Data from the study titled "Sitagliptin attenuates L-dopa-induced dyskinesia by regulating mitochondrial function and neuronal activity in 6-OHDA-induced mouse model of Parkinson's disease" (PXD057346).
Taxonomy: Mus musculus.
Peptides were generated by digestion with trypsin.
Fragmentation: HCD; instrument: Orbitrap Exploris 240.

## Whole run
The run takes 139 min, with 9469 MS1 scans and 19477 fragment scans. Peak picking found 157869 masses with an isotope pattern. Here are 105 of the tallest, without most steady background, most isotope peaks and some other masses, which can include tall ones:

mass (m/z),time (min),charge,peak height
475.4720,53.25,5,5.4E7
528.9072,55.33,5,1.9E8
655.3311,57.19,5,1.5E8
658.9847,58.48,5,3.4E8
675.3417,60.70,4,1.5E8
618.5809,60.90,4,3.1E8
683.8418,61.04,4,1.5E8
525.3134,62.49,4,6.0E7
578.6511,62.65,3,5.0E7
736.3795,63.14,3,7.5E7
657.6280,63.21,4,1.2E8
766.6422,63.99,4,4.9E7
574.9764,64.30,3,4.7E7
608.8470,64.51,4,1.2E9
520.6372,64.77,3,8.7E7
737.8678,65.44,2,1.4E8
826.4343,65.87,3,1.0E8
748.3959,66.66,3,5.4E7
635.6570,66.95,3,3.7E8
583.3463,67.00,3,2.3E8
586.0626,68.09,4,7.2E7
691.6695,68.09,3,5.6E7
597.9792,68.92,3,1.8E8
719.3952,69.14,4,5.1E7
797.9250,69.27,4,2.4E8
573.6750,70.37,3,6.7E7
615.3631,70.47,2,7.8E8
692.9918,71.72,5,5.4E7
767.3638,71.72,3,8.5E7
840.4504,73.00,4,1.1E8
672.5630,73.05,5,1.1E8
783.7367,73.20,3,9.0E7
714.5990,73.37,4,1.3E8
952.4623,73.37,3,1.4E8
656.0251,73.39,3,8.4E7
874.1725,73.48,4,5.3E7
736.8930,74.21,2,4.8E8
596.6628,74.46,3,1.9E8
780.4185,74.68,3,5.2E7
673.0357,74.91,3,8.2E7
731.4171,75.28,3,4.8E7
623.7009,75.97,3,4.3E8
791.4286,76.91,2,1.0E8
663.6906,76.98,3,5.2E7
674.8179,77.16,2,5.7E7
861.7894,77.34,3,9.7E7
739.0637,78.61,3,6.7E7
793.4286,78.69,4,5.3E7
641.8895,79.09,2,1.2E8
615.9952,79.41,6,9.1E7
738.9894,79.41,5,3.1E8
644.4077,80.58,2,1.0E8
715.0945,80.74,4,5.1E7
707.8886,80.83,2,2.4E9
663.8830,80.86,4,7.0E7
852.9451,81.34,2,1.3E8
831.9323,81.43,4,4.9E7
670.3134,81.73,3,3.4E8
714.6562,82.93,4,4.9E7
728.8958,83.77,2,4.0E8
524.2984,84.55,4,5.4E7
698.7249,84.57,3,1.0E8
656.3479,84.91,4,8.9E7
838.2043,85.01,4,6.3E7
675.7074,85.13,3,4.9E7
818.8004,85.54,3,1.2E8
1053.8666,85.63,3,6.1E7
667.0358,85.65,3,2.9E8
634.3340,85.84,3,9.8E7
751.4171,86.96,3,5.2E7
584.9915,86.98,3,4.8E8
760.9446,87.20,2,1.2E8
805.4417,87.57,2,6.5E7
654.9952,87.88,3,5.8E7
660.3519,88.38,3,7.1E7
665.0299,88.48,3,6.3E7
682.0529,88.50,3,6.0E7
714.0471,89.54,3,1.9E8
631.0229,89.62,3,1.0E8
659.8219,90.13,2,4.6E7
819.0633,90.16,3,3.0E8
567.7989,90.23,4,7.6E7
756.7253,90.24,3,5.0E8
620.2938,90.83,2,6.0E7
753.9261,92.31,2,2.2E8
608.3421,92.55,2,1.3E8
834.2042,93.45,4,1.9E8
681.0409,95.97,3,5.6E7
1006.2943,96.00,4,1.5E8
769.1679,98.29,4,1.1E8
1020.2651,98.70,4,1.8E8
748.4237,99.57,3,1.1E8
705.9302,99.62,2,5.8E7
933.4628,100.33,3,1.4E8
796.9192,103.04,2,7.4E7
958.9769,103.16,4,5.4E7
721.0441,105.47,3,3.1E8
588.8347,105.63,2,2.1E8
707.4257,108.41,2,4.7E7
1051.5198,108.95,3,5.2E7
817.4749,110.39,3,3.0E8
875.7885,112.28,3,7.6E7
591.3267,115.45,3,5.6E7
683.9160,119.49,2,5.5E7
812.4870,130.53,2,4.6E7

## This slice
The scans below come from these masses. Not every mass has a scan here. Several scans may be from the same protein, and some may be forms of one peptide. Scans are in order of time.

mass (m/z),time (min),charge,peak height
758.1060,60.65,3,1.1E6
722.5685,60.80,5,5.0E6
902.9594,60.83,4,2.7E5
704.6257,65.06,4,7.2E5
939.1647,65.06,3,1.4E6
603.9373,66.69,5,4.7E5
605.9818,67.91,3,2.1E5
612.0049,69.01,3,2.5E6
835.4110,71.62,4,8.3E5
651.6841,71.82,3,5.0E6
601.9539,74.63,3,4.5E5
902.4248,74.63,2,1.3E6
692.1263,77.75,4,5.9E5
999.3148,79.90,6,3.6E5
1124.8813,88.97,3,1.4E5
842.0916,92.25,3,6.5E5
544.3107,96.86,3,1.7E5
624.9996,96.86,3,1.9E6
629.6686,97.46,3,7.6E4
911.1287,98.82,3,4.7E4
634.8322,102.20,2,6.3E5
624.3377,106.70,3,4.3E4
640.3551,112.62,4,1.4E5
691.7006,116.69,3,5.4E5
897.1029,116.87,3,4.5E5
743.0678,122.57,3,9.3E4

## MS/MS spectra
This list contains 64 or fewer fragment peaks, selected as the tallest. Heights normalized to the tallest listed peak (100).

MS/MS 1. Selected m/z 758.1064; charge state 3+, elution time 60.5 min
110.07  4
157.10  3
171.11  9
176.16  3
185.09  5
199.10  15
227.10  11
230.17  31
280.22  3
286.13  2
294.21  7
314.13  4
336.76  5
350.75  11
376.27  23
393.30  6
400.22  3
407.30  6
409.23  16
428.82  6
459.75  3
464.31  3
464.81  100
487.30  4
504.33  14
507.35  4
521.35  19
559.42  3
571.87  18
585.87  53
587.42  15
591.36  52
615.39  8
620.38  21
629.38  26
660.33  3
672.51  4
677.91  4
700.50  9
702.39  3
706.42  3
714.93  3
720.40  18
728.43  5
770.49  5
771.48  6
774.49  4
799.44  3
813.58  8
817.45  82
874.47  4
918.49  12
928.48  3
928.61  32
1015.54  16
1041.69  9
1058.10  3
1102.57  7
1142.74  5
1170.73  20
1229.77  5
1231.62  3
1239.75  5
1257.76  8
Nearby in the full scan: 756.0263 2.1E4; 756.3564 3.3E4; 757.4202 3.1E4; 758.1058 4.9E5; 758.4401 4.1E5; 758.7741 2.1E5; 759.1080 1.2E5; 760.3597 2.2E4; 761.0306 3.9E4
Candidate: (tmt)-K(tmt)LIDLESPTPESQK(tmt) (0.99)
From: Signal-induced proliferation-associated 1-like protein 1 (Sipa1l1, Q8C0T5)
Peak identities:
| m/z | ion |
|---|---|
| 376.27 | y1 |
| 504.33 | y2 |
| 591.36 | y3 |
| 720.40 | y4 |
| 817.45 | y5 |
| 409.23 | y5²⁺ |
| 918.49 | y6 |
| 459.75 | y6²⁺ |
| 1015.54 | y7 |
| 1102.57 | y8 |
| 1231.62 | y9 |
| 587.42 | b1 |
| 294.21 | b1²⁺ |
| 700.50 | b2 |
| 350.75 | b2²⁺ |
| 813.58 | b3 |
| 407.30 | b3²⁺ |
| 928.61 | b4 |
| 464.81 | b4²⁺ |
| 1041.69 | b5 |
| 521.35 | b5²⁺ |
| 1170.73 | b6 |
| 585.87 | b6²⁺ |
| 1257.76 | b7 |
| 629.38 | b7²⁺ |
| 677.91 | b8²⁺ |
| 728.43 | b9²⁺ |
| 487.30 | y2-NH3 |
| 702.39 | y4-H2O |
| 799.44 | y5-H2O |
| 400.22 | y5-H2O²⁺ |
| 1239.75 | b7-H2O |
| 620.38 | b7-H2O²⁺ |
| 559.42 | a1 |
| 672.51 | a2 |
| 1142.74 | a6 |
| 1229.77 | a7 |
| 157.10 | internal SP-CO |
| 171.11 | internal PT-CO |
| 185.09 | internal SP |
| 199.10 | internal PT |
| 227.10 | internal PE |
| 286.13 | internal SPT |
| 314.13 | internal ESP |
| 230.17 | tag ion |

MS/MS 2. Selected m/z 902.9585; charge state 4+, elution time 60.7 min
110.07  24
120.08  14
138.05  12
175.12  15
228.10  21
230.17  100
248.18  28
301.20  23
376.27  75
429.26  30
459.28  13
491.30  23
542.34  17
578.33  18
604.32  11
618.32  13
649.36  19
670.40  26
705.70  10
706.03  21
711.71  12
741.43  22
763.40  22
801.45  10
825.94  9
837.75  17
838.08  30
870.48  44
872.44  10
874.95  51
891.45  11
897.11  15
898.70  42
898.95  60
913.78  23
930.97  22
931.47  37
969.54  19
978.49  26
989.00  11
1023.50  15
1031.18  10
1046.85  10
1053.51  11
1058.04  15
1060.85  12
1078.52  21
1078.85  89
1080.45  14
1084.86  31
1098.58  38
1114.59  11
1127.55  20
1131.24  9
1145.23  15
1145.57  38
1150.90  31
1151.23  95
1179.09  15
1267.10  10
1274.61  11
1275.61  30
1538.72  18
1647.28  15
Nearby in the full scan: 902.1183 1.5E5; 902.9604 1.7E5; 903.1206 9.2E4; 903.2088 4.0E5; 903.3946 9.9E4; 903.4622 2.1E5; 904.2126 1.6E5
Candidate: (tmt)-AQLQAEVEHLREDNLRLQEESQNASDK(tmt) (0.99)
From: Signal-induced proliferation-associated 1-like protein 1 (Sipa1l1, Q8C0T5)
Peak identities:
| m/z | ion |
|---|---|
| 376.27 | y1 |
| 491.30 | y2 |
| 578.33 | y3 |
| 649.36 | y4 |
| 763.40 | y5 |
| 891.45 | y6 |
| 978.49 | y7 |
| 930.97 | y14²⁺ |
| 837.75 | y19³⁺ |
| 913.78 | y21³⁺ |
| 1060.85 | y25³⁺ |
| 301.20 | b1 |
| 429.26 | b2 |
| 542.34 | b3 |
| 670.40 | b4 |
| 741.43 | b5 |
| 870.48 | b6 |
| 969.54 | b7 |
| 1098.58 | b8 |
| 618.32 | b9²⁺ |
| 874.95 | b13²⁺ |
| 1078.52 | b26³⁺ |
| 1058.04 | b16-NH3²⁺ |
| 1114.59 | b17-NH3²⁺ |
| 898.70 | prec-NH3⁴⁺ |
| 110.07 | imm(H) |
| 230.17 | tag ion |
| 838.08 | y19³⁺ isotope |
| 898.95 | prec-NH3⁴⁺ isotope |
| 931.47 | y14²⁺ isotope |

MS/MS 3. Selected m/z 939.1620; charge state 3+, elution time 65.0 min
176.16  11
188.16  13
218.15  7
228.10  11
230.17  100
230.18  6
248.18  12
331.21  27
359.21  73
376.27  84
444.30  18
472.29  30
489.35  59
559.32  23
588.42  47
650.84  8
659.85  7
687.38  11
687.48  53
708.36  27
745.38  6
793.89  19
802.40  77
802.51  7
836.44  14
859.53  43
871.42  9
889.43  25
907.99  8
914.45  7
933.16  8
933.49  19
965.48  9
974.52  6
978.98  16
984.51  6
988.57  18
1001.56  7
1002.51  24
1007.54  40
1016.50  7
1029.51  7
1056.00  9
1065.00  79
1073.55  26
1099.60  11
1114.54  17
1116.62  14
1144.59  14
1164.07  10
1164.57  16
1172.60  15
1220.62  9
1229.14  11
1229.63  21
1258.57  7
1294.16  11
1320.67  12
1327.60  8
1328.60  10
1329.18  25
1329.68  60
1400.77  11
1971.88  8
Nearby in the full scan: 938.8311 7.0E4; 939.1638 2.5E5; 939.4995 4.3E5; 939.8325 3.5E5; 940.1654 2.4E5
Candidate: (tmt)-EISQDSLAARDGNIQEGDVVLK(tmt) (0.99)
From: Tight junction protein 1 (Tjp1, P39447)
Peak identities:
| m/z | ion |
|---|---|
| 376.27 | y1 |
| 489.35 | y2 |
| 588.42 | y3 |
| 687.48 | y4 |
| 802.51 | y5 |
| 859.53 | y6 |
| 988.57 | y7 |
| 1116.62 | y8 |
| 1400.77 | y11 |
| 1007.54 | y17²⁺ |
| 1172.60 | y20²⁺ |
| 1229.14 | y21²⁺ |
| 359.21 | b1 |
| 472.29 | b2 |
| 559.32 | b3 |
| 687.38 | b4 |
| 802.40 | b5 |
| 889.43 | b6 |
| 1002.51 | b7 |
| 1073.55 | b8 |
| 1144.59 | b9 |
| 650.84 | b10²⁺ |
| 708.36 | b11²⁺ |
| 793.89 | b13²⁺ |
| 914.45 | b15²⁺ |
| 978.98 | b16²⁺ |
| 1065.00 | b18²⁺ |
| 1114.54 | b19²⁺ |
| 1164.07 | b20²⁺ |
| 1220.62 | b21²⁺ |
| 1099.60 | y8-NH3 |
| 871.42 | b6-H2O |
| 1056.00 | b18-H2O²⁺ |
| 331.21 | a1 |
| 444.30 | a2 |
| 974.52 | a7 |
| 933.16 | prec-H2O³⁺ |
| 933.49 | prec-NH3³⁺ |
| 230.17 | tag ion |
| 1164.57 | b20²⁺ isotope |

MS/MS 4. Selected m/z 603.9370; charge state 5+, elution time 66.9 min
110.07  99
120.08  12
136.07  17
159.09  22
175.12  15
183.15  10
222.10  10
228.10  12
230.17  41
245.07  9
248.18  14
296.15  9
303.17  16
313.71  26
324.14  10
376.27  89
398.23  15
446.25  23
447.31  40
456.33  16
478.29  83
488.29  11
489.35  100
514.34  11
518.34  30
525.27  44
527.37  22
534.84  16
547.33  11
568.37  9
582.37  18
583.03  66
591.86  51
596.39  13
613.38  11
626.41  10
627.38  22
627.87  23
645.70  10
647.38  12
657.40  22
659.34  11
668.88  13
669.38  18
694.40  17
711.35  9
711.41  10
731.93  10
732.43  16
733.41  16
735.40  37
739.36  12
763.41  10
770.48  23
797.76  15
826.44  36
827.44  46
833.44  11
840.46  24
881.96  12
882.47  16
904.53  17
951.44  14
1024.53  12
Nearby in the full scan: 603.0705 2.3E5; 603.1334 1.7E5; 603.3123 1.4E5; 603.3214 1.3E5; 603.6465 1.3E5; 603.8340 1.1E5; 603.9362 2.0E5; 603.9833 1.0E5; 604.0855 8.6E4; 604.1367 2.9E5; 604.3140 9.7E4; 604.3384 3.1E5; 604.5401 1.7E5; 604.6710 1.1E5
Candidate: (tmt)-GPK(tmt)VDINAPDVDVRGPDWHLK(tmt) (0.99)
From: AHNAK nucleoprotein (Ahnak, E9Q616)
Peak identities:
| m/z | ion |
|---|---|
| 376.27 | y1 |
| 489.35 | y2 |
| 626.41 | y3 |
| 313.71 | y3²⁺ |
| 668.88 | y9²⁺ |
| 446.25 | y9³⁺ |
| 833.44 | y12²⁺ |
| 881.96 | y13²⁺ |
| 478.29 | b5²⁺ |
| 534.84 | b6²⁺ |
| 591.86 | b7²⁺ |
| 627.38 | b8²⁺ |
| 733.41 | b10²⁺ |
| 840.46 | b12²⁺ |
| 645.70 | b14³⁺ |
| 735.40 | b17³⁺ |
| 398.23 | y4-NH3²⁺ |
| 296.15 | internal WH-CO |
| 324.14 | internal WH |
| 110.07 | imm(H) |
| 159.09 | imm(W) |
| 230.17 | tag ion |
| 627.87 | b8²⁺ isotope |
| 669.38 | y9²⁺ isotope |
| 882.47 | y13²⁺ isotope |

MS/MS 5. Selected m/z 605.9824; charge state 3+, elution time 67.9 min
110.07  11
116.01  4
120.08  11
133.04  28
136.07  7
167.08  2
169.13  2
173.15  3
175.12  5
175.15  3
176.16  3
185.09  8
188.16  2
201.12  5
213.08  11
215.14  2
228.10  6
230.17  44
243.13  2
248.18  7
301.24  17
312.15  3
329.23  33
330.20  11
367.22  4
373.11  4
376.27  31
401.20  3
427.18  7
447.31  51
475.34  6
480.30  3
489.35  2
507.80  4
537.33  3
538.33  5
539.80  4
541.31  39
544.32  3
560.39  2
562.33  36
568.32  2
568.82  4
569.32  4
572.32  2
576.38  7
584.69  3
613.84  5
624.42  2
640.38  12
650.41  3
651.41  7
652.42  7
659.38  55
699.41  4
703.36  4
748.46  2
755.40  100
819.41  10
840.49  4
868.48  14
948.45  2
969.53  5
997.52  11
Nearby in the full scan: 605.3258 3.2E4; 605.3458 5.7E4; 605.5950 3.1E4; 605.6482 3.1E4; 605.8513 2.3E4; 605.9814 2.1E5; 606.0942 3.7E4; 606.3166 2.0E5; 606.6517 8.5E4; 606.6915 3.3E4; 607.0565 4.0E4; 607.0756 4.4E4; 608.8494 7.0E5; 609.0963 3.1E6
Candidate: (tmt)-VPDVDLEC(cam)PDAK(tmt) (0.99)
From: AHNAK nucleoprotein (Ahnak, E9Q616)
Peak identities:
| m/z | ion |
|---|---|
| 376.27 | y1 |
| 447.31 | y2 |
| 562.33 | y3 |
| 659.38 | y4 |
| 330.20 | y4²⁺ |
| 819.41 | y5 |
| 948.45 | y6 |
| 329.23 | b1 |
| 541.31 | b3 |
| 640.38 | b4 |
| 755.40 | b5 |
| 868.48 | b6 |
| 997.52 | b7 |
| 544.32 | y3-H2O |
| 401.20 | y5-H2O²⁺ |
| 301.24 | a1 |
| 840.49 | a6 |
| 969.53 | a7 |
| 185.09 | internal PD-CO |
| 213.08 | internal PD |
| 215.14 | internal LE-CO |
| 243.13 | internal LE |
| 312.15 | internal PDV |
| 373.11 | internal C(cam)PD |
| 427.18 | internal PDVD |
| 133.04 | imm(C(cam)) |
| 230.17 | tag ion |

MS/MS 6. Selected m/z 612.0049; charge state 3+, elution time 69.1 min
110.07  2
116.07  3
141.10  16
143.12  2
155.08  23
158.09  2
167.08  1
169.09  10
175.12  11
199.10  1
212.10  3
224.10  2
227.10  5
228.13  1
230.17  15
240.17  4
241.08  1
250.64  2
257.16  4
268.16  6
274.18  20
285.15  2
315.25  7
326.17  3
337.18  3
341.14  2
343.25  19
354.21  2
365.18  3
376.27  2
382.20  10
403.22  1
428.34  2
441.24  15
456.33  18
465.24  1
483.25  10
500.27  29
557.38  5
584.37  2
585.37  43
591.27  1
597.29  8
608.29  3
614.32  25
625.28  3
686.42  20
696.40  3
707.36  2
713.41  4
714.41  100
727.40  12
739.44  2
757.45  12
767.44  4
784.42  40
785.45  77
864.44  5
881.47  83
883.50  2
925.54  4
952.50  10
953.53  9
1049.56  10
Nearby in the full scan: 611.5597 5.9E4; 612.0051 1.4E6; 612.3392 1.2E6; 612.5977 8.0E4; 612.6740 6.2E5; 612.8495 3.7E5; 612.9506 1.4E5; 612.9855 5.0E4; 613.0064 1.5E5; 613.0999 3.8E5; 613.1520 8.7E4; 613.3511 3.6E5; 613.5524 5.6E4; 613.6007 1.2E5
Candidate: (tmt)-IIEEAPAPGINPEVR (0.99)
From: Methylcrotonoyl-CoA carboxylase subunit alpha, mitochondrial (Mccc1, Q99MR8)
Peak identities:
| m/z | ion |
|---|---|
| 175.12 | y1 |
| 274.18 | y2 |
| 403.22 | y3 |
| 500.27 | y4 |
| 250.64 | y4²⁺ |
| 614.32 | y5 |
| 727.40 | y6 |
| 784.42 | y7 |
| 881.47 | y8 |
| 441.24 | y8²⁺ |
| 952.50 | y9 |
| 1049.56 | y10 |
| 343.25 | b1 |
| 456.33 | b2 |
| 585.37 | b3 |
| 714.41 | b4 |
| 785.45 | b5 |
| 953.53 | b7 |
| 158.09 | y1-NH3 |
| 257.16 | y2-NH3 |
| 483.25 | y4-NH3 |
| 597.29 | y5-NH3 |
| 864.44 | y8-NH3 |
| 696.40 | b4-H2O |
| 767.44 | b5-H2O |
| 315.25 | a1 |
| 428.34 | a2 |
| 557.38 | a3 |
| 686.42 | a4 |
| 757.45 | a5 |
| 925.54 | a7 |
| 141.10 | internal AP-CO |
| 155.08 | internal PG |
| 169.09 | internal AP |
| 199.10 | internal PE-CO |
| 212.10 | internal NP |
| 227.10 | internal PE |
| 228.13 | internal IN |
| 268.16 | internal PGI |
| 285.15 | internal GIN |
| 326.17 | internal PEV |
| 337.18 | internal APAP |
| 341.14 | internal NPE |
| 382.20 | internal PGIN |
| 608.29 | internal PGINPE |
| 230.17 | tag ion |

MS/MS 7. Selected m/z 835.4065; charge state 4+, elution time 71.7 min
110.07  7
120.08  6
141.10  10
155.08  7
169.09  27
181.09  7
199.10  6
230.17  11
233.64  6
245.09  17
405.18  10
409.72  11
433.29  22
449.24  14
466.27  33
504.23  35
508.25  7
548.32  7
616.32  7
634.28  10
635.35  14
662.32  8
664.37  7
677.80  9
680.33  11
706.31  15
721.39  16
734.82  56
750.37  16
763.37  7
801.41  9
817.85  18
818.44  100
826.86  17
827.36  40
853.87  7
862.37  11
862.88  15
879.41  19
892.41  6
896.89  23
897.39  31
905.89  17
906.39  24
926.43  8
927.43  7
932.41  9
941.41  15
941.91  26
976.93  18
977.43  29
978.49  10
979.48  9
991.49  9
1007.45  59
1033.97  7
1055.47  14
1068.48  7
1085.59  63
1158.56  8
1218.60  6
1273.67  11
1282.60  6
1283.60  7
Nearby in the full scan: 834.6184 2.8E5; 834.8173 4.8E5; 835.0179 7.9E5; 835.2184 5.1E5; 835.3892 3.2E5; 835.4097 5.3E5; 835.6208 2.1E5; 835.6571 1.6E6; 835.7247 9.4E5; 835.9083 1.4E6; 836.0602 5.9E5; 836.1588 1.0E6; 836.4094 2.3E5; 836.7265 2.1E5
Candidate: (tmt)-DRDFEDPYSGGPSASAALSTPAVPGPTPPPR (0.99)
From: Src homology 2 domain containing F (Shf, A2AQ87)
Peak identities:
| m/z | ion |
|---|---|
| 466.27 | y4 |
| 233.64 | y4²⁺ |
| 664.37 | y6 |
| 721.39 | y7 |
| 818.44 | y8 |
| 409.72 | y8²⁺ |
| 1085.59 | y11 |
| 1273.67 | y13 |
| 616.32 | b3 |
| 892.41 | b5 |
| 1007.45 | b6 |
| 504.23 | b6²⁺ |
| 634.28 | b8²⁺ |
| 677.80 | b9²⁺ |
| 706.31 | b10²⁺ |
| 734.82 | b11²⁺ |
| 826.86 | b13²⁺ |
| 862.37 | b14²⁺ |
| 905.89 | b15²⁺ |
| 941.41 | b16²⁺ |
| 976.93 | b17²⁺ |
| 449.24 | y4-NH3 |
| 801.41 | y8-NH3 |
| 817.85 | b13-H2O²⁺ |
| 896.89 | b15-H2O²⁺ |
| 932.41 | b16-H2O²⁺ |
| 1068.48 | b19-NH3²⁺ |
| 141.10 | internal PA-CO |
| 155.08 | internal GP |
| 169.09 | internal PA |
| 181.09 | internal TP-H2O |
| 199.10 | internal TP |
| 120.08 | imm(F) |
| 230.17 | tag ion |
| 862.88 | b14²⁺ isotope |
| 897.39 | b15-H2O²⁺ isotope |
| 906.39 | b15²⁺ isotope |
| 941.91 | b16²⁺ isotope |
| 977.43 | b17²⁺ isotope |
Another precursor seems to contribute: (tmt)-YDATM(ox)VEINPM(ox)VEDSDGK(tmt) [z=3] - y2 433.29, b2 508.25, y3 548.32, y4 635.35, b4 680.33, y5 750.37, b5 827.36, y6 879.41, b6 926.43, b7 1055.47, b9 1282.60

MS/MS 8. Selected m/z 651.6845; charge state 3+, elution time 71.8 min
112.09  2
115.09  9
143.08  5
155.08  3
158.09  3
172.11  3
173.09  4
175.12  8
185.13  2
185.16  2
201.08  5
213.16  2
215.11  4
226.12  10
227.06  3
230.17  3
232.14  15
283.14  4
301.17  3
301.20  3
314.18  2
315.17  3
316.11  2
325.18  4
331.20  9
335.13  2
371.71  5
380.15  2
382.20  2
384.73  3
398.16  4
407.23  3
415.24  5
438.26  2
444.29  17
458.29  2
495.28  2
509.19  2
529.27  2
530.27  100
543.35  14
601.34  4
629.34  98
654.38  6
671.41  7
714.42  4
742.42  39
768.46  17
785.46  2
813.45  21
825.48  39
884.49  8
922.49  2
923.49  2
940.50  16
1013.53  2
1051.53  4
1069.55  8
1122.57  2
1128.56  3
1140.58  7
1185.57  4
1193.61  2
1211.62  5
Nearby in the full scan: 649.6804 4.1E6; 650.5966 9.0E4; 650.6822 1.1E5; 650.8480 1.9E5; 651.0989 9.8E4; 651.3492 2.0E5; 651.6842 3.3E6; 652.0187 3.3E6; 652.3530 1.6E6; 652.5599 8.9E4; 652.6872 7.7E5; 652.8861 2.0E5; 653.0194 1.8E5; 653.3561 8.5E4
Candidate: (tmt)-ANDVIAAEDGPQVLVGR (0.99)
From: Membrane-associated phosphatidylinositol transfer protein 3 (Pitpnm3, Q3UHE1)
Peak identities:
| m/z | ion |
|---|---|
| 175.12 | y1 |
| 232.14 | y2 |
| 331.20 | y3 |
| 444.29 | y4 |
| 543.35 | y5 |
| 671.41 | y6 |
| 768.46 | y7 |
| 384.73 | y7²⁺ |
| 825.48 | y8 |
| 940.50 | y9 |
| 1069.55 | y10 |
| 1140.58 | y11 |
| 1211.62 | y12 |
| 301.20 | b1 |
| 415.24 | b2 |
| 530.27 | b3 |
| 629.34 | b4 |
| 742.42 | b5 |
| 813.45 | b6 |
| 884.49 | b7 |
| 1013.53 | b8 |
| 1128.56 | b9 |
| 1185.57 | b10 |
| 158.09 | y1-NH3 |
| 215.11 | y2-NH3 |
| 314.18 | y3-NH3 |
| 654.38 | y6-NH3 |
| 922.49 | y9-H2O |
| 1051.53 | y10-H2O |
| 1122.57 | y11-H2O |
| 1193.61 | y12-H2O |
| 601.34 | a4 |
| 714.42 | a5 |
| 785.46 | a6 |
| 115.09 | internal AA-CO |
| 143.08 | internal AA |
| 155.08 | internal GP |
| 173.09 | internal AE-CO |
| 185.13 | internal IA |
| 185.16 | internal VI-CO |
| 201.08 | internal AE |
| 213.16 | internal VI |
| 226.12 | internal PQ |
| 283.14 | internal GPQ |
| 316.11 | internal AED |
| 325.18 | internal PQV |
| 382.20 | internal GPQV |
| 398.16 | internal DGPQ |
| 438.26 | internal PQVL |
| 112.09 | imm(R-NH3) |
| 230.17 | tag ion |
| 923.49 | y9-H2O isotope |

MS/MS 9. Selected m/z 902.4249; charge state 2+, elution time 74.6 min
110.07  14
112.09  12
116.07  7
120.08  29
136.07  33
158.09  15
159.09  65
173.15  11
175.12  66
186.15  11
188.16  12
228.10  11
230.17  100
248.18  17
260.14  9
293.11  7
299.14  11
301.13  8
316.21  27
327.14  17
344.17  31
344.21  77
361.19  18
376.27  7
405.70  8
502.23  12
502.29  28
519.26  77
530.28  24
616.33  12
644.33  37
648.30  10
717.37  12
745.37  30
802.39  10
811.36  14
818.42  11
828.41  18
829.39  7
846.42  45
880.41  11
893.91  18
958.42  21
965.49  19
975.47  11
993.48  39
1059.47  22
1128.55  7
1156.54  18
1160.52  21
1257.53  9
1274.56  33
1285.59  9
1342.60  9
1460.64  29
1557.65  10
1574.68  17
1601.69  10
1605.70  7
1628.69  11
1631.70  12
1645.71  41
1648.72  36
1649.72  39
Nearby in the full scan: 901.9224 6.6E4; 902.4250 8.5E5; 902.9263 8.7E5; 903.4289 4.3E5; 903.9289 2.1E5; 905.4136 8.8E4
Candidate: (tmt)-NWNTTFYEGTWR (0.99)
From: Calpain-1 catalytic subunit (Capn1, O35350)
Peak identities:
| m/z | ion |
|---|---|
| 175.12 | y1 |
| 361.19 | y2 |
| 519.26 | y4 |
| 648.30 | y5 |
| 811.36 | y6 |
| 958.42 | y7 |
| 1059.47 | y8 |
| 1160.52 | y9 |
| 1274.56 | y10 |
| 1460.64 | y11 |
| 344.21 | b1 |
| 530.28 | b2 |
| 644.33 | b3 |
| 745.37 | b4 |
| 846.42 | b5 |
| 993.48 | b6 |
| 1156.54 | b7 |
| 1285.59 | b8 |
| 1342.60 | b9 |
| 158.09 | y1-NH3 |
| 344.17 | y2-NH3 |
| 502.23 | y4-NH3 |
| 1257.53 | y10-NH3 |
| 828.41 | b5-H2O |
| 829.39 | b5-NH3 |
| 975.47 | b6-H2O |
| 316.21 | a1 |
| 502.29 | a2 |
| 616.33 | a3 |
| 717.37 | a4 |
| 818.42 | a5 |
| 965.49 | a6 |
| 1128.55 | a7 |
| 893.91 | prec-NH3²⁺ |
| 293.11 | internal YE |
| 301.13 | internal WN |
| 112.09 | imm(R-NH3) |
| 120.08 | imm(F) |
| 136.07 | imm(Y) |
| 159.09 | imm(W) |
| 230.17 | tag ion |

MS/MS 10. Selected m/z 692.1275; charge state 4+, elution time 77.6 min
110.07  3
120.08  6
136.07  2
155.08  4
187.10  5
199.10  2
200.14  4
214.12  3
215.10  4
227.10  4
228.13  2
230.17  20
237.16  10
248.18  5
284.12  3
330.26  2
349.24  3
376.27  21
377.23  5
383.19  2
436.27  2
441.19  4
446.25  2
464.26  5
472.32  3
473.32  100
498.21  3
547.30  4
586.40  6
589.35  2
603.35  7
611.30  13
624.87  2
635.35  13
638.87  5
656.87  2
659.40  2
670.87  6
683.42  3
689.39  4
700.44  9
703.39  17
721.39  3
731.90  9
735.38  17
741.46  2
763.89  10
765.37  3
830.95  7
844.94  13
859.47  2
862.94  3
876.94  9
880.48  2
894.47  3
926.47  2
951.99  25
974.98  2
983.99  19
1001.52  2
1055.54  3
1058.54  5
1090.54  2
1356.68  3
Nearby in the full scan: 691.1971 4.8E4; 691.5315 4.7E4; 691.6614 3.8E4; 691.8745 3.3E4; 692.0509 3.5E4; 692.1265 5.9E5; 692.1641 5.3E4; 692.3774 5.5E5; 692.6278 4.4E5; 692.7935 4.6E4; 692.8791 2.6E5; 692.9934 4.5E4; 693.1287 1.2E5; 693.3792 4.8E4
Candidate: (tmt)-FSM(ox)PGFK(tmt)AEGPEVDVNLPK(tmt) (0.99)
From: AHNAK nucleoprotein (Ahnak, E9Q616)
Peak identities:
| m/z | ion |
|---|---|
| 376.27 | y1 |
| 473.32 | y2 |
| 237.16 | y2²⁺ |
| 586.40 | y3 |
| 700.44 | y4 |
| 377.23 | b1 |
| 464.26 | b2 |
| 611.30 | b3 |
| 765.37 | b5 |
| 635.35 | b7²⁺ |
| 670.87 | b8²⁺ |
| 735.38 | b9²⁺ |
| 763.89 | b10²⁺ |
| 876.94 | b12²⁺ |
| 926.47 | b13²⁺ |
| 983.99 | b14²⁺ |
| 1090.54 | b16²⁺ |
| 683.42 | y4-NH3 |
| 446.25 | b2-H2O |
| 547.30 | b3-CH4SO |
| 974.98 | b14-H2O²⁺ |
| 349.24 | a1 |
| 436.27 | a2 |
| 155.08 | internal PG |
| 187.10 | internal VD-CO |
| 199.10 | internal PE-CO |
| 200.14 | internal NL-CO |
| 214.12 | internal VN |
| 215.10 | internal VD |
| 227.10 | internal PE |
| 228.13 | internal NL |
| 284.12 | internal EGP |
| 383.19 | internal GPEV |
| 441.19 | internal PEVD |
| 659.40 | internal PGFK(tmt) |
| 859.47 | internal PGFK(tmt)AE |
| 120.08 | imm(F) |
| 230.17 | tag ion |

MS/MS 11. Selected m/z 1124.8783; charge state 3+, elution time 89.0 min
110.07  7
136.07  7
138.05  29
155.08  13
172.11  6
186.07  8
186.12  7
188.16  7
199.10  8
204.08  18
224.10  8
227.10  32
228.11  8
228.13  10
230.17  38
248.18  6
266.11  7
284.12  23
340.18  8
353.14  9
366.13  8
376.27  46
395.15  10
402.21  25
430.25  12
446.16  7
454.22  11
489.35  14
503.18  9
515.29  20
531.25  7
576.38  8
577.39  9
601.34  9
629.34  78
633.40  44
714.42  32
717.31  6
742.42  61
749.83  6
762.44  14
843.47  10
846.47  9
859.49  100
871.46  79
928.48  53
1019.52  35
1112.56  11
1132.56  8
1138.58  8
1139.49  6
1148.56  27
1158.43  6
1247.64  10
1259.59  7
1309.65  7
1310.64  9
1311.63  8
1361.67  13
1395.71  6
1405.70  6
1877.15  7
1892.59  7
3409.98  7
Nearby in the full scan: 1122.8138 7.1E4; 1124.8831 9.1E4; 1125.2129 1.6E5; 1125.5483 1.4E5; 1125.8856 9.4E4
Candidate: (tmt)-GDINIEGPSM(ox)NIEGPELNVEC(cam)PEGSLK(tmt) (0.99)
From: AHNAK nucleoprotein (Ahnak, E9Q616)
Peak identities:
| m/z | ion |
|---|---|
| 376.27 | y1 |
| 489.35 | y2 |
| 576.38 | y3 |
| 633.40 | y4 |
| 762.44 | y5 |
| 859.49 | y6 |
| 430.25 | y6²⁺ |
| 1019.52 | y7 |
| 1148.56 | y8 |
| 1247.64 | y9 |
| 1361.67 | y10 |
| 402.21 | b2 |
| 515.29 | b3 |
| 629.34 | b4 |
| 742.42 | b5 |
| 871.46 | b6 |
| 928.48 | b7 |
| 1112.56 | b9 |
| 1259.59 | b10 |
| 601.34 | a4 |
| 714.42 | a5 |
| 843.47 | a6 |
| 155.08 | internal GP |
| 199.10 | internal PE-CO |
| 227.10 | internal PE |
| 228.13 | internal IN |
| 266.11 | internal EGP-H2O |
| 284.12 | internal EGP |
| 340.18 | internal PEL |
| 446.16 | internal PSM(ox)N |
| 454.22 | internal PELN |
| 503.18 | internal NVEC(cam) |
| 230.17 | tag ion |

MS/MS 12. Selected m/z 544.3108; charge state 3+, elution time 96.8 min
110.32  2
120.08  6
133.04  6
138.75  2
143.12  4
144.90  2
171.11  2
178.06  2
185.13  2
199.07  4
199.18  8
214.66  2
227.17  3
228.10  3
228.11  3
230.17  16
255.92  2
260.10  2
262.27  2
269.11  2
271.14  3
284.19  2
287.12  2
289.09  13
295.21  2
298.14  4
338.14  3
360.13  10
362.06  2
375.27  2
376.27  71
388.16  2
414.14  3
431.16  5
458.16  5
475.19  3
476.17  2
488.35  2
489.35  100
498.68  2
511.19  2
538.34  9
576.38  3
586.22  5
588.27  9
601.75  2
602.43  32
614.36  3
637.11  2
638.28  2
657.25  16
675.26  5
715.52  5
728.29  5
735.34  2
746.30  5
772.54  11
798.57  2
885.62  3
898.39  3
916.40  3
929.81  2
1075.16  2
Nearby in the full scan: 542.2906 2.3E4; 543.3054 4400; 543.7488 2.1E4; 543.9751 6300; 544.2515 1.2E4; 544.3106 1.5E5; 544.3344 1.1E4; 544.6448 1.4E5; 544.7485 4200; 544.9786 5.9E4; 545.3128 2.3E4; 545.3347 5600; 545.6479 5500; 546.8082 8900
Candidate: ESVC(cam)QAALGLILK(tmt) (0.99)
From: Methylcrotonoyl-CoA carboxylase subunit alpha, mitochondrial (Mccc1, Q99MR8)
Peak identities:
| m/z | ion |
|---|---|
| 376.27 | y1 |
| 489.35 | y2 |
| 602.43 | y3 |
| 715.52 | y4 |
| 772.54 | y5 |
| 885.62 | y6 |
| 476.17 | b4 |
| 675.26 | b6 |
| 746.30 | b7 |
| 916.40 | b9 |
| 199.07 | b2-H2O |
| 298.14 | b3-H2O |
| 458.16 | b4-H2O |
| 586.22 | b5-H2O |
| 657.25 | b6-H2O |
| 728.29 | b7-H2O |
| 898.39 | b9-H2O |
| 143.12 | internal LG-CO |
| 171.11 | internal LG |
| 185.13 | internal AL |
| 199.18 | internal LI-CO |
| 227.17 | internal LI |
| 260.10 | internal VC(cam) |
| 271.14 | internal QAA |
| 284.19 | internal LGL |
| 289.09 | internal C(cam)Q |
| 360.13 | internal C(cam)QA |
| 388.16 | internal VC(cam)Q |
| 431.16 | internal C(cam)QAA |
| 475.19 | internal SVC(cam)Q |
| 133.04 | imm(C(cam)) |
| 230.17 | tag ion |

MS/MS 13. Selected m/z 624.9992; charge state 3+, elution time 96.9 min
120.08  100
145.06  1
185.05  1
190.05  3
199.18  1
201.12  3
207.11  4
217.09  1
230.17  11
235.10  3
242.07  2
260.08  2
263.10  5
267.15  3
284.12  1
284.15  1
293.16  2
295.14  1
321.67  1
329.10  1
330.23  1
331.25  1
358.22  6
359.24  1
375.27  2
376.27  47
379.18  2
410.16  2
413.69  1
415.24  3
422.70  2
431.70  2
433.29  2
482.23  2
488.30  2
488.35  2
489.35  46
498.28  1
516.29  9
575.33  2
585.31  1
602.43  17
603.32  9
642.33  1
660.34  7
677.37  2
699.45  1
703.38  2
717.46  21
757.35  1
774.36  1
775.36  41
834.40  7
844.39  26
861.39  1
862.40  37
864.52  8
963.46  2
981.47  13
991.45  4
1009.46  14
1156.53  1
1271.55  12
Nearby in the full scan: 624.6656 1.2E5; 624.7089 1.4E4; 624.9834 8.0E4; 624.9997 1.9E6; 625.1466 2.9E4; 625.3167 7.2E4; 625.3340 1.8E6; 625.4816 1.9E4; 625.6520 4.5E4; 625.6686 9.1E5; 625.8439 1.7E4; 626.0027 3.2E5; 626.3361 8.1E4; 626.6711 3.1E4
Candidate: (tmt)-QGTSGDSFFDLLK(tmt) (0.99)
From: Signal-induced proliferation-associated 1-like protein 1 (Sipa1l1, Q8C0T5)
Peak identities:
| m/z | ion |
|---|---|
| 376.27 | y1 |
| 489.35 | y2 |
| 602.43 | y3 |
| 717.46 | y4 |
| 864.52 | y5 |
| 358.22 | b1 |
| 415.24 | b2 |
| 516.29 | b3 |
| 603.32 | b4 |
| 660.34 | b5 |
| 775.36 | b6 |
| 862.40 | b7 |
| 1009.46 | b8 |
| 1156.53 | b9 |
| 1271.55 | b10 |
| 359.24 | y1-NH3 |
| 699.45 | y4-H2O |
| 498.28 | b3-H2O |
| 585.31 | b4-H2O |
| 642.33 | b5-H2O |
| 757.35 | b6-H2O |
| 844.39 | b7-H2O |
| 991.45 | b8-H2O |
| 330.23 | a1 |
| 488.30 | a3 |
| 575.33 | a4 |
| 834.40 | a7 |
| 981.47 | a8 |
| 145.06 | internal SG |
| 207.11 | internal SF-CO |
| 217.09 | internal SF-H2O |
| 235.10 | internal SF |
| 242.07 | internal SGD-H2O |
| 260.08 | internal SGD |
| 263.10 | internal FD |
| 267.15 | internal FF-CO |
| 295.14 | internal FF |
| 410.16 | internal FFD |
| 120.08 | imm(F) |
| 230.17 | tag ion |

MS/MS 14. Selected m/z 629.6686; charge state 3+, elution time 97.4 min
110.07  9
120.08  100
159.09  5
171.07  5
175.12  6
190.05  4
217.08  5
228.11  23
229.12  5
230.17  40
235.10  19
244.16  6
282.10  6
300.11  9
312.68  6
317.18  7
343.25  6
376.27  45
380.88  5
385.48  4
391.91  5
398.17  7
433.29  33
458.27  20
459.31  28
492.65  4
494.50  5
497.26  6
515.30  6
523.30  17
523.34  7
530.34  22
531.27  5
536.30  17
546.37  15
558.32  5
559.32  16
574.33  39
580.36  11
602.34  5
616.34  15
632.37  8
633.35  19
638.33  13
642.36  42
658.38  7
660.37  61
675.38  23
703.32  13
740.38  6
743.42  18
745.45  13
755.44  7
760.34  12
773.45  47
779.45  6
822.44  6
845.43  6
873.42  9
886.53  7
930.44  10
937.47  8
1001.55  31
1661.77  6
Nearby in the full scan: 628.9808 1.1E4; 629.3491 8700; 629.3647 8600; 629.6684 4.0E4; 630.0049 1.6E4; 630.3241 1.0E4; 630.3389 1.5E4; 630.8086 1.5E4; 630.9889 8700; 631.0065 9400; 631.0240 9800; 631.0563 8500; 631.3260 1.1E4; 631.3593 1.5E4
Candidate: (tmt)-LDTTLIDFTDM(ox)K(tmt) (0.99)
From: Ankyrin repeat domain-containing protein 13C (Ankrd13c, Q3UX43)
Peak identities:
| m/z | ion |
|---|---|
| 376.27 | y1 |
| 523.30 | y2 |
| 638.33 | y3 |
| 343.25 | b1 |
| 458.27 | b2 |
| 559.32 | b3 |
| 660.37 | b4 |
| 773.45 | b5 |
| 886.53 | b6 |
| 1001.55 | b7 |
| 459.31 | y2-CH4SO |
| 574.33 | y3-CH4SO |
| 675.38 | y4-CH4SO |
| 822.44 | y5-CH4SO |
| 937.47 | y6-CH4SO |
| 642.36 | b4-H2O |
| 755.44 | b5-H2O |
| 632.37 | a4 |
| 745.45 | a5 |
| 120.08 | imm(F) |
| 230.17 | tag ion |

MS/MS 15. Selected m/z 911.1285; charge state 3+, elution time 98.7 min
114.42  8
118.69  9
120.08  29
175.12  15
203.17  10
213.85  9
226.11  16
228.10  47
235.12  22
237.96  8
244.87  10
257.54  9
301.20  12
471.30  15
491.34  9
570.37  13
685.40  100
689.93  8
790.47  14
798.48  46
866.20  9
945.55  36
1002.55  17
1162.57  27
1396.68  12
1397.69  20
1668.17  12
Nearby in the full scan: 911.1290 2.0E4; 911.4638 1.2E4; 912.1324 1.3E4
Candidate: (tmt)-AVAVDLFPQTPHC(cam)EM(ox)LILFER (0.90)
From: tRNA (uracil-5-)-methyltransferase homolog A (Trmt2a, Q8BNV1)
Peak identities:
| m/z | ion |
|---|---|
| 175.12 | y1 |
| 226.11 | y3²⁺ |
| 790.47 | y6 |
| 301.20 | b1 |
| 471.30 | b3 |
| 570.37 | b4 |
| 685.40 | b5 |
| 798.48 | b6 |
| 945.55 | b7 |
| 1002.55 | y8-CH4SO |
| 1162.57 | y9-CH4SO |
| 1396.68 | y11-CH4SO |
| 235.12 | internal PH |
| 120.08 | imm(F) |
| 1397.69 | y11-CH4SO isotope |

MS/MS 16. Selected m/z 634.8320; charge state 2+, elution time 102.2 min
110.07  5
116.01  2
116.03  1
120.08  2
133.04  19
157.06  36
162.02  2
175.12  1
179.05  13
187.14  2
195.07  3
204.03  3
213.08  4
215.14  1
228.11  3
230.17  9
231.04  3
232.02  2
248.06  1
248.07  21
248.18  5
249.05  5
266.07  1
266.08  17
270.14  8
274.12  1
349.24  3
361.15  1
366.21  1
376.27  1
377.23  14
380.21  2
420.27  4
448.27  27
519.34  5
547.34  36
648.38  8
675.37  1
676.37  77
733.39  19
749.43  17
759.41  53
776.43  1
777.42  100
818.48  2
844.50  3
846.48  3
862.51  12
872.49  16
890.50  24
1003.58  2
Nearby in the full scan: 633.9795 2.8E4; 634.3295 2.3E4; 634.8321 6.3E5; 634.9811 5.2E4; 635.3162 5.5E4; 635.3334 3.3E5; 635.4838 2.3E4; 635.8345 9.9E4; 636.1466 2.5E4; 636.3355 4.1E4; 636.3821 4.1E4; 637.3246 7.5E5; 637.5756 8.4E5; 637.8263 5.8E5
Candidate: (tmt)-FAVETLIC(cam)S (0.99)
From: Integral membrane protein 2B (Itm2b, O89051)
Peak identities:
| m/z | ion |
|---|---|
| 266.08 | y2 |
| 377.23 | b1 |
| 448.27 | b2 |
| 547.34 | b3 |
| 676.37 | b4 |
| 777.42 | b5 |
| 890.50 | b6 |
| 1003.58 | b7 |
| 248.07 | y2-H2O |
| 361.15 | y3-H2O |
| 759.41 | b5-H2O |
| 872.49 | b6-H2O |
| 349.24 | a1 |
| 420.27 | a2 |
| 519.34 | a3 |
| 648.38 | a4 |
| 749.43 | a5 |
| 862.51 | a6 |
| 187.14 | internal TL-CO |
| 215.14 | internal TL |
| 274.12 | internal IC(cam) |
| 120.08 | imm(F) |
| 133.04 | imm(C(cam)) |
| 230.17 | tag ion |

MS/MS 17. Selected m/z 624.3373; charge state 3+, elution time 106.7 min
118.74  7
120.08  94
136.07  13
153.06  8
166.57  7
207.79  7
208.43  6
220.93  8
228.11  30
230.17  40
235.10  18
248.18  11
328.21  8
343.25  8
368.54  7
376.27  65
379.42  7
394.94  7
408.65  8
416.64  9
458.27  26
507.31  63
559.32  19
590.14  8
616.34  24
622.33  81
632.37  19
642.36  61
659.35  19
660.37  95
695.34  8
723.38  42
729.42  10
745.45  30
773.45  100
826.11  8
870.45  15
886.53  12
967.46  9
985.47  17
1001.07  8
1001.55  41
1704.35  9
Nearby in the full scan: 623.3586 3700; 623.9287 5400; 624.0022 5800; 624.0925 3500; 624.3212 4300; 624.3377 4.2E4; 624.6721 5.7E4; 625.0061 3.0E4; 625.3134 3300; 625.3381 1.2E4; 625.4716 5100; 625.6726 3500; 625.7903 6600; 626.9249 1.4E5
Compared with scan 14, the neutral mass is about 15.99 Da lighter. Shared peaks include scan 14's b1, b2, b3, b4, b5, b6, b7 and y1. Moved by the same mass: that scan's y2 to 507.31, y3 to 622.33.
Candidate: (tmt)-LDTTLIDFTDMK(tmt) (0.99)
From: Ankyrin repeat domain-containing protein 13C (Ankrd13c, Q3UX43)
Peak identities:
| m/z | ion |
|---|---|
| 376.27 | y1 |
| 507.31 | y2 |
| 622.33 | y3 |
| 723.38 | y4 |
| 870.45 | y5 |
| 985.47 | y6 |
| 343.25 | b1 |
| 458.27 | b2 |
| 559.32 | b3 |
| 660.37 | b4 |
| 773.45 | b5 |
| 886.53 | b6 |
| 1001.55 | b7 |
| 967.46 | y6-H2O |
| 642.36 | b4-H2O |
| 632.37 | a4 |
| 745.45 | a5 |
| 120.08 | imm(F) |
| 230.17 | tag ion |

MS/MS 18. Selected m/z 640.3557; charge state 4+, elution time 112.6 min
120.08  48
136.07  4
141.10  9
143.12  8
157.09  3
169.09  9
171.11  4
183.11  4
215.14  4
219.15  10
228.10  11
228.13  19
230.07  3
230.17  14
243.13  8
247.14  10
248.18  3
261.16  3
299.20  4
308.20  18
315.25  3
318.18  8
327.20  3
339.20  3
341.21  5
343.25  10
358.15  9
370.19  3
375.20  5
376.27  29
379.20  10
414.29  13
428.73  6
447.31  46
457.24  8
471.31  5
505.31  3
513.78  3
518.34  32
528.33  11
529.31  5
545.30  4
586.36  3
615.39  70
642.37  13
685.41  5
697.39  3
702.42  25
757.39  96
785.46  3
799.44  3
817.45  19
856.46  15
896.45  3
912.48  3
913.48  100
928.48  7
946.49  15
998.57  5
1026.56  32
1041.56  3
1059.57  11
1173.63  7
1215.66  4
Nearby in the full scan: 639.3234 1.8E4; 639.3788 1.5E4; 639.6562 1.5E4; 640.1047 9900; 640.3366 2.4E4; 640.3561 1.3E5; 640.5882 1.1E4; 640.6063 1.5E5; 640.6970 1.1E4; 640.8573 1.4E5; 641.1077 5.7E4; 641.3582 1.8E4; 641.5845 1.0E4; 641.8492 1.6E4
Candidate: (tmt)-LAGGNDVGIFVAGVLEDSPAAK(tmt) (0.99)
From: Tight junction protein 1 (Tjp1, P39447)
Peak identities:
| m/z | ion |
|---|---|
| 376.27 | y1 |
| 447.31 | y2 |
| 518.34 | y3 |
| 615.39 | y4 |
| 308.20 | y4²⁺ |
| 702.42 | y5 |
| 817.45 | y6 |
| 946.49 | y7 |
| 1059.57 | y8 |
| 1215.66 | y10 |
| 343.25 | b1 |
| 414.29 | b2 |
| 471.31 | b3 |
| 528.33 | b4 |
| 642.37 | b5 |
| 757.39 | b6 |
| 856.46 | b7 |
| 913.48 | b8 |
| 1026.56 | b9 |
| 1173.63 | b10 |
| 799.44 | y6-H2O |
| 928.48 | y7-H2O |
| 1041.56 | y8-H2O |
| 896.45 | b8-NH3 |
| 315.25 | a1 |
| 998.57 | a9 |
| 141.10 | internal PA-CO |
| 143.12 | internal GI-CO |
| 157.09 | internal VG |
| 169.09 | internal PA |
| 171.11 | internal GI |
| 215.14 | internal LE-CO |
| 219.15 | internal FV-CO |
| 228.13 | internal VAG |
| 230.07 | internal ND |
| 243.13 | internal LE |
| 247.14 | internal FV |
| 261.16 | internal IF |
| 318.18 | internal GIF |
| 327.20 | internal VAGV |
| 341.21 | internal AGVL |
| 358.15 | internal LED |
| 375.20 | internal FVAG |
| 120.08 | imm(F) |
| 230.17 | tag ion |

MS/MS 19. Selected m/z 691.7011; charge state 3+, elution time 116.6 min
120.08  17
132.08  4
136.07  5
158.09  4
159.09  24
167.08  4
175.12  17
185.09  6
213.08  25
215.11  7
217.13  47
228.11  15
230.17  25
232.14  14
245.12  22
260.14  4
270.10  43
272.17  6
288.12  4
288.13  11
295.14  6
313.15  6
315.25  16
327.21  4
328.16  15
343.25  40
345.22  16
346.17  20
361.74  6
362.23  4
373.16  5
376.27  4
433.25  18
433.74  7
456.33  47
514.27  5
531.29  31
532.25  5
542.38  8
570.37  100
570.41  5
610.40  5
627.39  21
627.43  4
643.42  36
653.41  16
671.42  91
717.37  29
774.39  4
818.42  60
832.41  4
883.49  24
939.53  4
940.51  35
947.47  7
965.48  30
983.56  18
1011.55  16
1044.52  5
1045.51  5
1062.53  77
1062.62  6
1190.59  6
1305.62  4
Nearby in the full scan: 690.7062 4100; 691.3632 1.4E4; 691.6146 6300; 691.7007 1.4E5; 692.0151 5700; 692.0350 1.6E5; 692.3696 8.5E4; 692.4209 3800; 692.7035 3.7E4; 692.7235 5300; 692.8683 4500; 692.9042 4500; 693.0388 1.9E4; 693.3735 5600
Candidate: (tmt)-LLNTPDGAPFTWWIGR (0.99)
From: Contactin-associated protein like 5-1 (Cntnap5a, Q0V8T9)
Peak identities:
| m/z | ion |
|---|---|
| 175.12 | y1 |
| 232.14 | y2 |
| 345.22 | y3 |
| 531.29 | y4 |
| 717.37 | y5 |
| 818.42 | y6 |
| 965.48 | y7 |
| 1062.53 | y8 |
| 1190.59 | y10 |
| 1305.62 | y11 |
| 343.25 | b1 |
| 456.33 | b2 |
| 570.37 | b3 |
| 671.42 | b4 |
| 883.49 | b6 |
| 940.51 | b7 |
| 1011.55 | b8 |
| 158.09 | y1-NH3 |
| 215.11 | y2-NH3 |
| 327.21 | y3-H2O |
| 514.27 | y4-NH3 |
| 947.47 | y7-H2O |
| 1044.52 | y8-H2O |
| 1045.51 | y8-NH3 |
| 653.41 | b4-H2O |
| 315.25 | a1 |
| 542.38 | a3 |
| 643.42 | a4 |
| 983.56 | a8 |
| 185.09 | internal PD-CO |
| 213.08 | internal PD |
| 217.13 | internal PF-CO |
| 245.12 | internal PF |
| 260.14 | internal TW-CO |
| 270.10 | internal PDG |
| 288.13 | internal TW |
| 295.14 | internal NTP-H2O |
| 313.15 | internal NTP |
| 328.16 | internal PFT-H2O |
| 346.17 | internal PFT |
| 373.16 | internal WW |
| 532.25 | internal PFTW |
| 120.08 | imm(F) |
| 159.09 | imm(W) |
| 230.17 | tag ion |

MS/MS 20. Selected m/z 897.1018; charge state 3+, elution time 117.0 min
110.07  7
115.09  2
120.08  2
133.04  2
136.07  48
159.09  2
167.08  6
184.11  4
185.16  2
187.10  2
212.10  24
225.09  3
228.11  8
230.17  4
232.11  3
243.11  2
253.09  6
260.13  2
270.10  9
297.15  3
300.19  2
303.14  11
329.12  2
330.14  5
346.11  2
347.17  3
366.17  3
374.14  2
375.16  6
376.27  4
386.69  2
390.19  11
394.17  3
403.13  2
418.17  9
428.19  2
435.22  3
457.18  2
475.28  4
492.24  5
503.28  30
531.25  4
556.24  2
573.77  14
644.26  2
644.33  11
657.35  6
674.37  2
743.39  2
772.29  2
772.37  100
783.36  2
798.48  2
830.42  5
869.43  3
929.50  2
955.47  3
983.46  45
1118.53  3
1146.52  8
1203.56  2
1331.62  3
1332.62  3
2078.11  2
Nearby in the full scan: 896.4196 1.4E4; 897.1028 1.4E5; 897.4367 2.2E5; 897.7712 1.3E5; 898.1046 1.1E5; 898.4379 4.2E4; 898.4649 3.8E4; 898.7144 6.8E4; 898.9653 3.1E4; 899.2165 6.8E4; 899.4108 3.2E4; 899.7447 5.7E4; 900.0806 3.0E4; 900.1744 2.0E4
Candidate: (tmt)-C(cam)LPGDPNYLVGANC(cam)VSVLIDHF (0.99)
From: Tight junction protein 1 (Tjp1, P39447)
Peak identities:
| m/z | ion |
|---|---|
| 303.14 | y2 |
| 418.17 | y3 |
| 531.25 | y4 |
| 644.33 | y5 |
| 743.39 | y6 |
| 830.42 | y7 |
| 929.50 | y8 |
| 1203.56 | y10 |
| 1331.62 | y12 |
| 390.19 | b1 |
| 503.28 | b2 |
| 657.35 | b4 |
| 772.37 | b5 |
| 869.43 | b6 |
| 983.46 | b7 |
| 1146.52 | b8 |
| 475.28 | a2 |
| 955.47 | a7 |
| 1118.53 | a8 |
| 184.11 | internal PN-CO |
| 187.10 | internal VS |
| 212.10 | internal PN |
| 225.09 | internal DH-CO |
| 243.11 | internal GAN |
| 253.09 | internal DH |
| 270.10 | internal PGD |
| 300.19 | internal SVL |
| 346.11 | internal ANC(cam) |
| 366.17 | internal IDH |
| 374.14 | internal NC(cam)V |
| 375.16 | internal PNY |
| 403.13 | internal GANC(cam) |
| 644.26 | internal PGDPNY |
| 110.07 | imm(H) |
| 120.08 | imm(F) |
| 133.04 | imm(C(cam)) |
| 136.07 | imm(Y) |
| 230.17 | tag ion |
| 1332.62 | y12 isotope |

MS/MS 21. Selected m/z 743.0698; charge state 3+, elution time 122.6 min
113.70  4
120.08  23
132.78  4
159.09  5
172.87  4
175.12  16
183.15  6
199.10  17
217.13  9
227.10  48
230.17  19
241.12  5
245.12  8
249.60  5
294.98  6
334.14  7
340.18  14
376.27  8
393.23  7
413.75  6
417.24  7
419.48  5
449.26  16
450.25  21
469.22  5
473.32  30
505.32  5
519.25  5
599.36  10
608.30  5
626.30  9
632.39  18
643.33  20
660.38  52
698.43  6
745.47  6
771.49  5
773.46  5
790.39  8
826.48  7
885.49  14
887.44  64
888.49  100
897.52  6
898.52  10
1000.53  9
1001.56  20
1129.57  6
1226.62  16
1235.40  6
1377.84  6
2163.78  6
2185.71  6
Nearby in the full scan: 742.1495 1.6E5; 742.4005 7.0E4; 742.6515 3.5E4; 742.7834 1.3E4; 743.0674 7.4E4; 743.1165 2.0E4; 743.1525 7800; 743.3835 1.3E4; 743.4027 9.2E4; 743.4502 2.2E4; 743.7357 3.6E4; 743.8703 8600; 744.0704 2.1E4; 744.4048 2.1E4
Candidate: (tmt)-YGPLLDLPELPFPELER (0.99)
From: Remodeling and spacing factor 1 (Rsf1, E9PWW9)
Peak identities:
| m/z | ion |
|---|---|
| 175.12 | y1 |
| 417.24 | y3 |
| 643.33 | y5 |
| 790.39 | y6 |
| 887.44 | y7 |
| 1000.53 | y8 |
| 1129.57 | y9 |
| 1226.62 | y10 |
| 393.23 | b1 |
| 450.25 | b2 |
| 660.38 | b4 |
| 773.46 | b5 |
| 888.49 | b6 |
| 1001.56 | b7 |
| 626.30 | y5-NH3 |
| 632.39 | a4 |
| 745.47 | a5 |
| 199.10 | internal PE-CO |
| 217.13 | internal PF-CO |
| 227.10 | internal PE |
| 245.12 | internal PF |
| 340.18 | internal LPE |
| 469.22 | internal PELE |
| 120.08 | imm(F) |
| 230.17 | tag ion |

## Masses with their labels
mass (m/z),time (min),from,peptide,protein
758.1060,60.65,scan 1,(tmt)-K(tmt)LIDLESPTPESQK(tmt),Sipa1l1
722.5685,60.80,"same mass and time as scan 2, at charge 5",(tmt)-AQLQAEVEHLREDNLRLQEESQNASDK(tmt),Sipa1l1
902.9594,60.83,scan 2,(tmt)-AQLQAEVEHLREDNLRLQEESQNASDK(tmt),Sipa1l1
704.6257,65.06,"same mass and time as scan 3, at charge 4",(tmt)-EISQDSLAARDGNIQEGDVVLK(tmt),Tjp1
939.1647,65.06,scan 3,(tmt)-EISQDSLAARDGNIQEGDVVLK(tmt),Tjp1
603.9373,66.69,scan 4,(tmt)-GPK(tmt)VDINAPDVDVRGPDWHLK(tmt),Ahnak
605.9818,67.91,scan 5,(tmt)-VPDVDLEC(cam)PDAK(tmt),Ahnak
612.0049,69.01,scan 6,(tmt)-IIEEAPAPGINPEVR,Mccc1
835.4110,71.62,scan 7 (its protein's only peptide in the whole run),(tmt)-DRDFEDPYSGGPSASAALSTPAVPGPTPPPR,Shf (rests on one peptide)
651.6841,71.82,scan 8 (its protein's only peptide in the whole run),(tmt)-ANDVIAAEDGPQVLVGR,Pitpnm3 (rests on one peptide)
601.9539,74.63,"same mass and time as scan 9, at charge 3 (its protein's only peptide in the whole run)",(tmt)-NWNTTFYEGTWR,Capn1 (rests on one peptide)
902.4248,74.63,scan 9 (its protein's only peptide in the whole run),(tmt)-NWNTTFYEGTWR,Capn1 (rests on one peptide)
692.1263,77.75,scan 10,(tmt)-FSM(ox)PGFK(tmt)AEGPEVDVNLPK(tmt),Ahnak
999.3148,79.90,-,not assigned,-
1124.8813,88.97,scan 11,(tmt)-GDINIEGPSM(ox)NIEGPELNVEC(cam)PEGSLK(tmt),Ahnak
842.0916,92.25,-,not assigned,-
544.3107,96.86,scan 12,ESVC(cam)QAALGLILK(tmt),Mccc1
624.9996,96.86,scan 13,(tmt)-QGTSGDSFFDLLK(tmt),Sipa1l1
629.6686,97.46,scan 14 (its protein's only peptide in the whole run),(tmt)-LDTTLIDFTDM(ox)K(tmt),Ankrd13c (rests on one peptide)
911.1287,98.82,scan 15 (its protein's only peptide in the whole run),(tmt)-AVAVDLFPQTPHC(cam)EM(ox)LILFER,Trmt2a (rests on one peptide)
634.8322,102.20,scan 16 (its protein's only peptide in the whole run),(tmt)-FAVETLIC(cam)S,Itm2b (rests on one peptide)
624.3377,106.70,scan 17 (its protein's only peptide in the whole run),(tmt)-LDTTLIDFTDMK(tmt),Ankrd13c (rests on one peptide)
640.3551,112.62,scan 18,(tmt)-LAGGNDVGIFVAGVLEDSPAAK(tmt),Tjp1
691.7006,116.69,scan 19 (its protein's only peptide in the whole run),(tmt)-LLNTPDGAPFTWWIGR,Cntnap5a (rests on one peptide)
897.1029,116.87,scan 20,(tmt)-C(cam)LPGDPNYLVGANC(cam)VSVLIDHF,Tjp1
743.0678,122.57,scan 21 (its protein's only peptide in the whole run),(tmt)-YGPLLDLPELPFPELER,Rsf1 (rests on one peptide)

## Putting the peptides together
- Scans 1, 2 and 13: 3 peptides of Signal-induced proliferation-associated 1-like protein 1 (Sipa1l1, Q8C0T5). These scans cover residues 215-227, 1522-1535 and 1741-1767 of its 1782 residues.
- Scans 3, 18 and 20: 3 peptides of Tight junction protein 1 (Tjp1, P39447). These scans cover residues 210-231, 437-458 and 1724-1745 of its 1745 residues.
- Scans 4, 5, 10 and 11: 4 peptides of AHNAK nucleoprotein (Ahnak, E9Q616). These scans cover residues 1385-1403, 1803-1823, 1938-1949 and 3229-3255 of its 5656 residues.
- Scans 6 and 12: 2 peptides of Methylcrotonoyl-CoA carboxylase subunit alpha, mitochondrial (Mccc1, Q99MR8). These scans cover residues 281-295 and 502-514 of its 717 residues.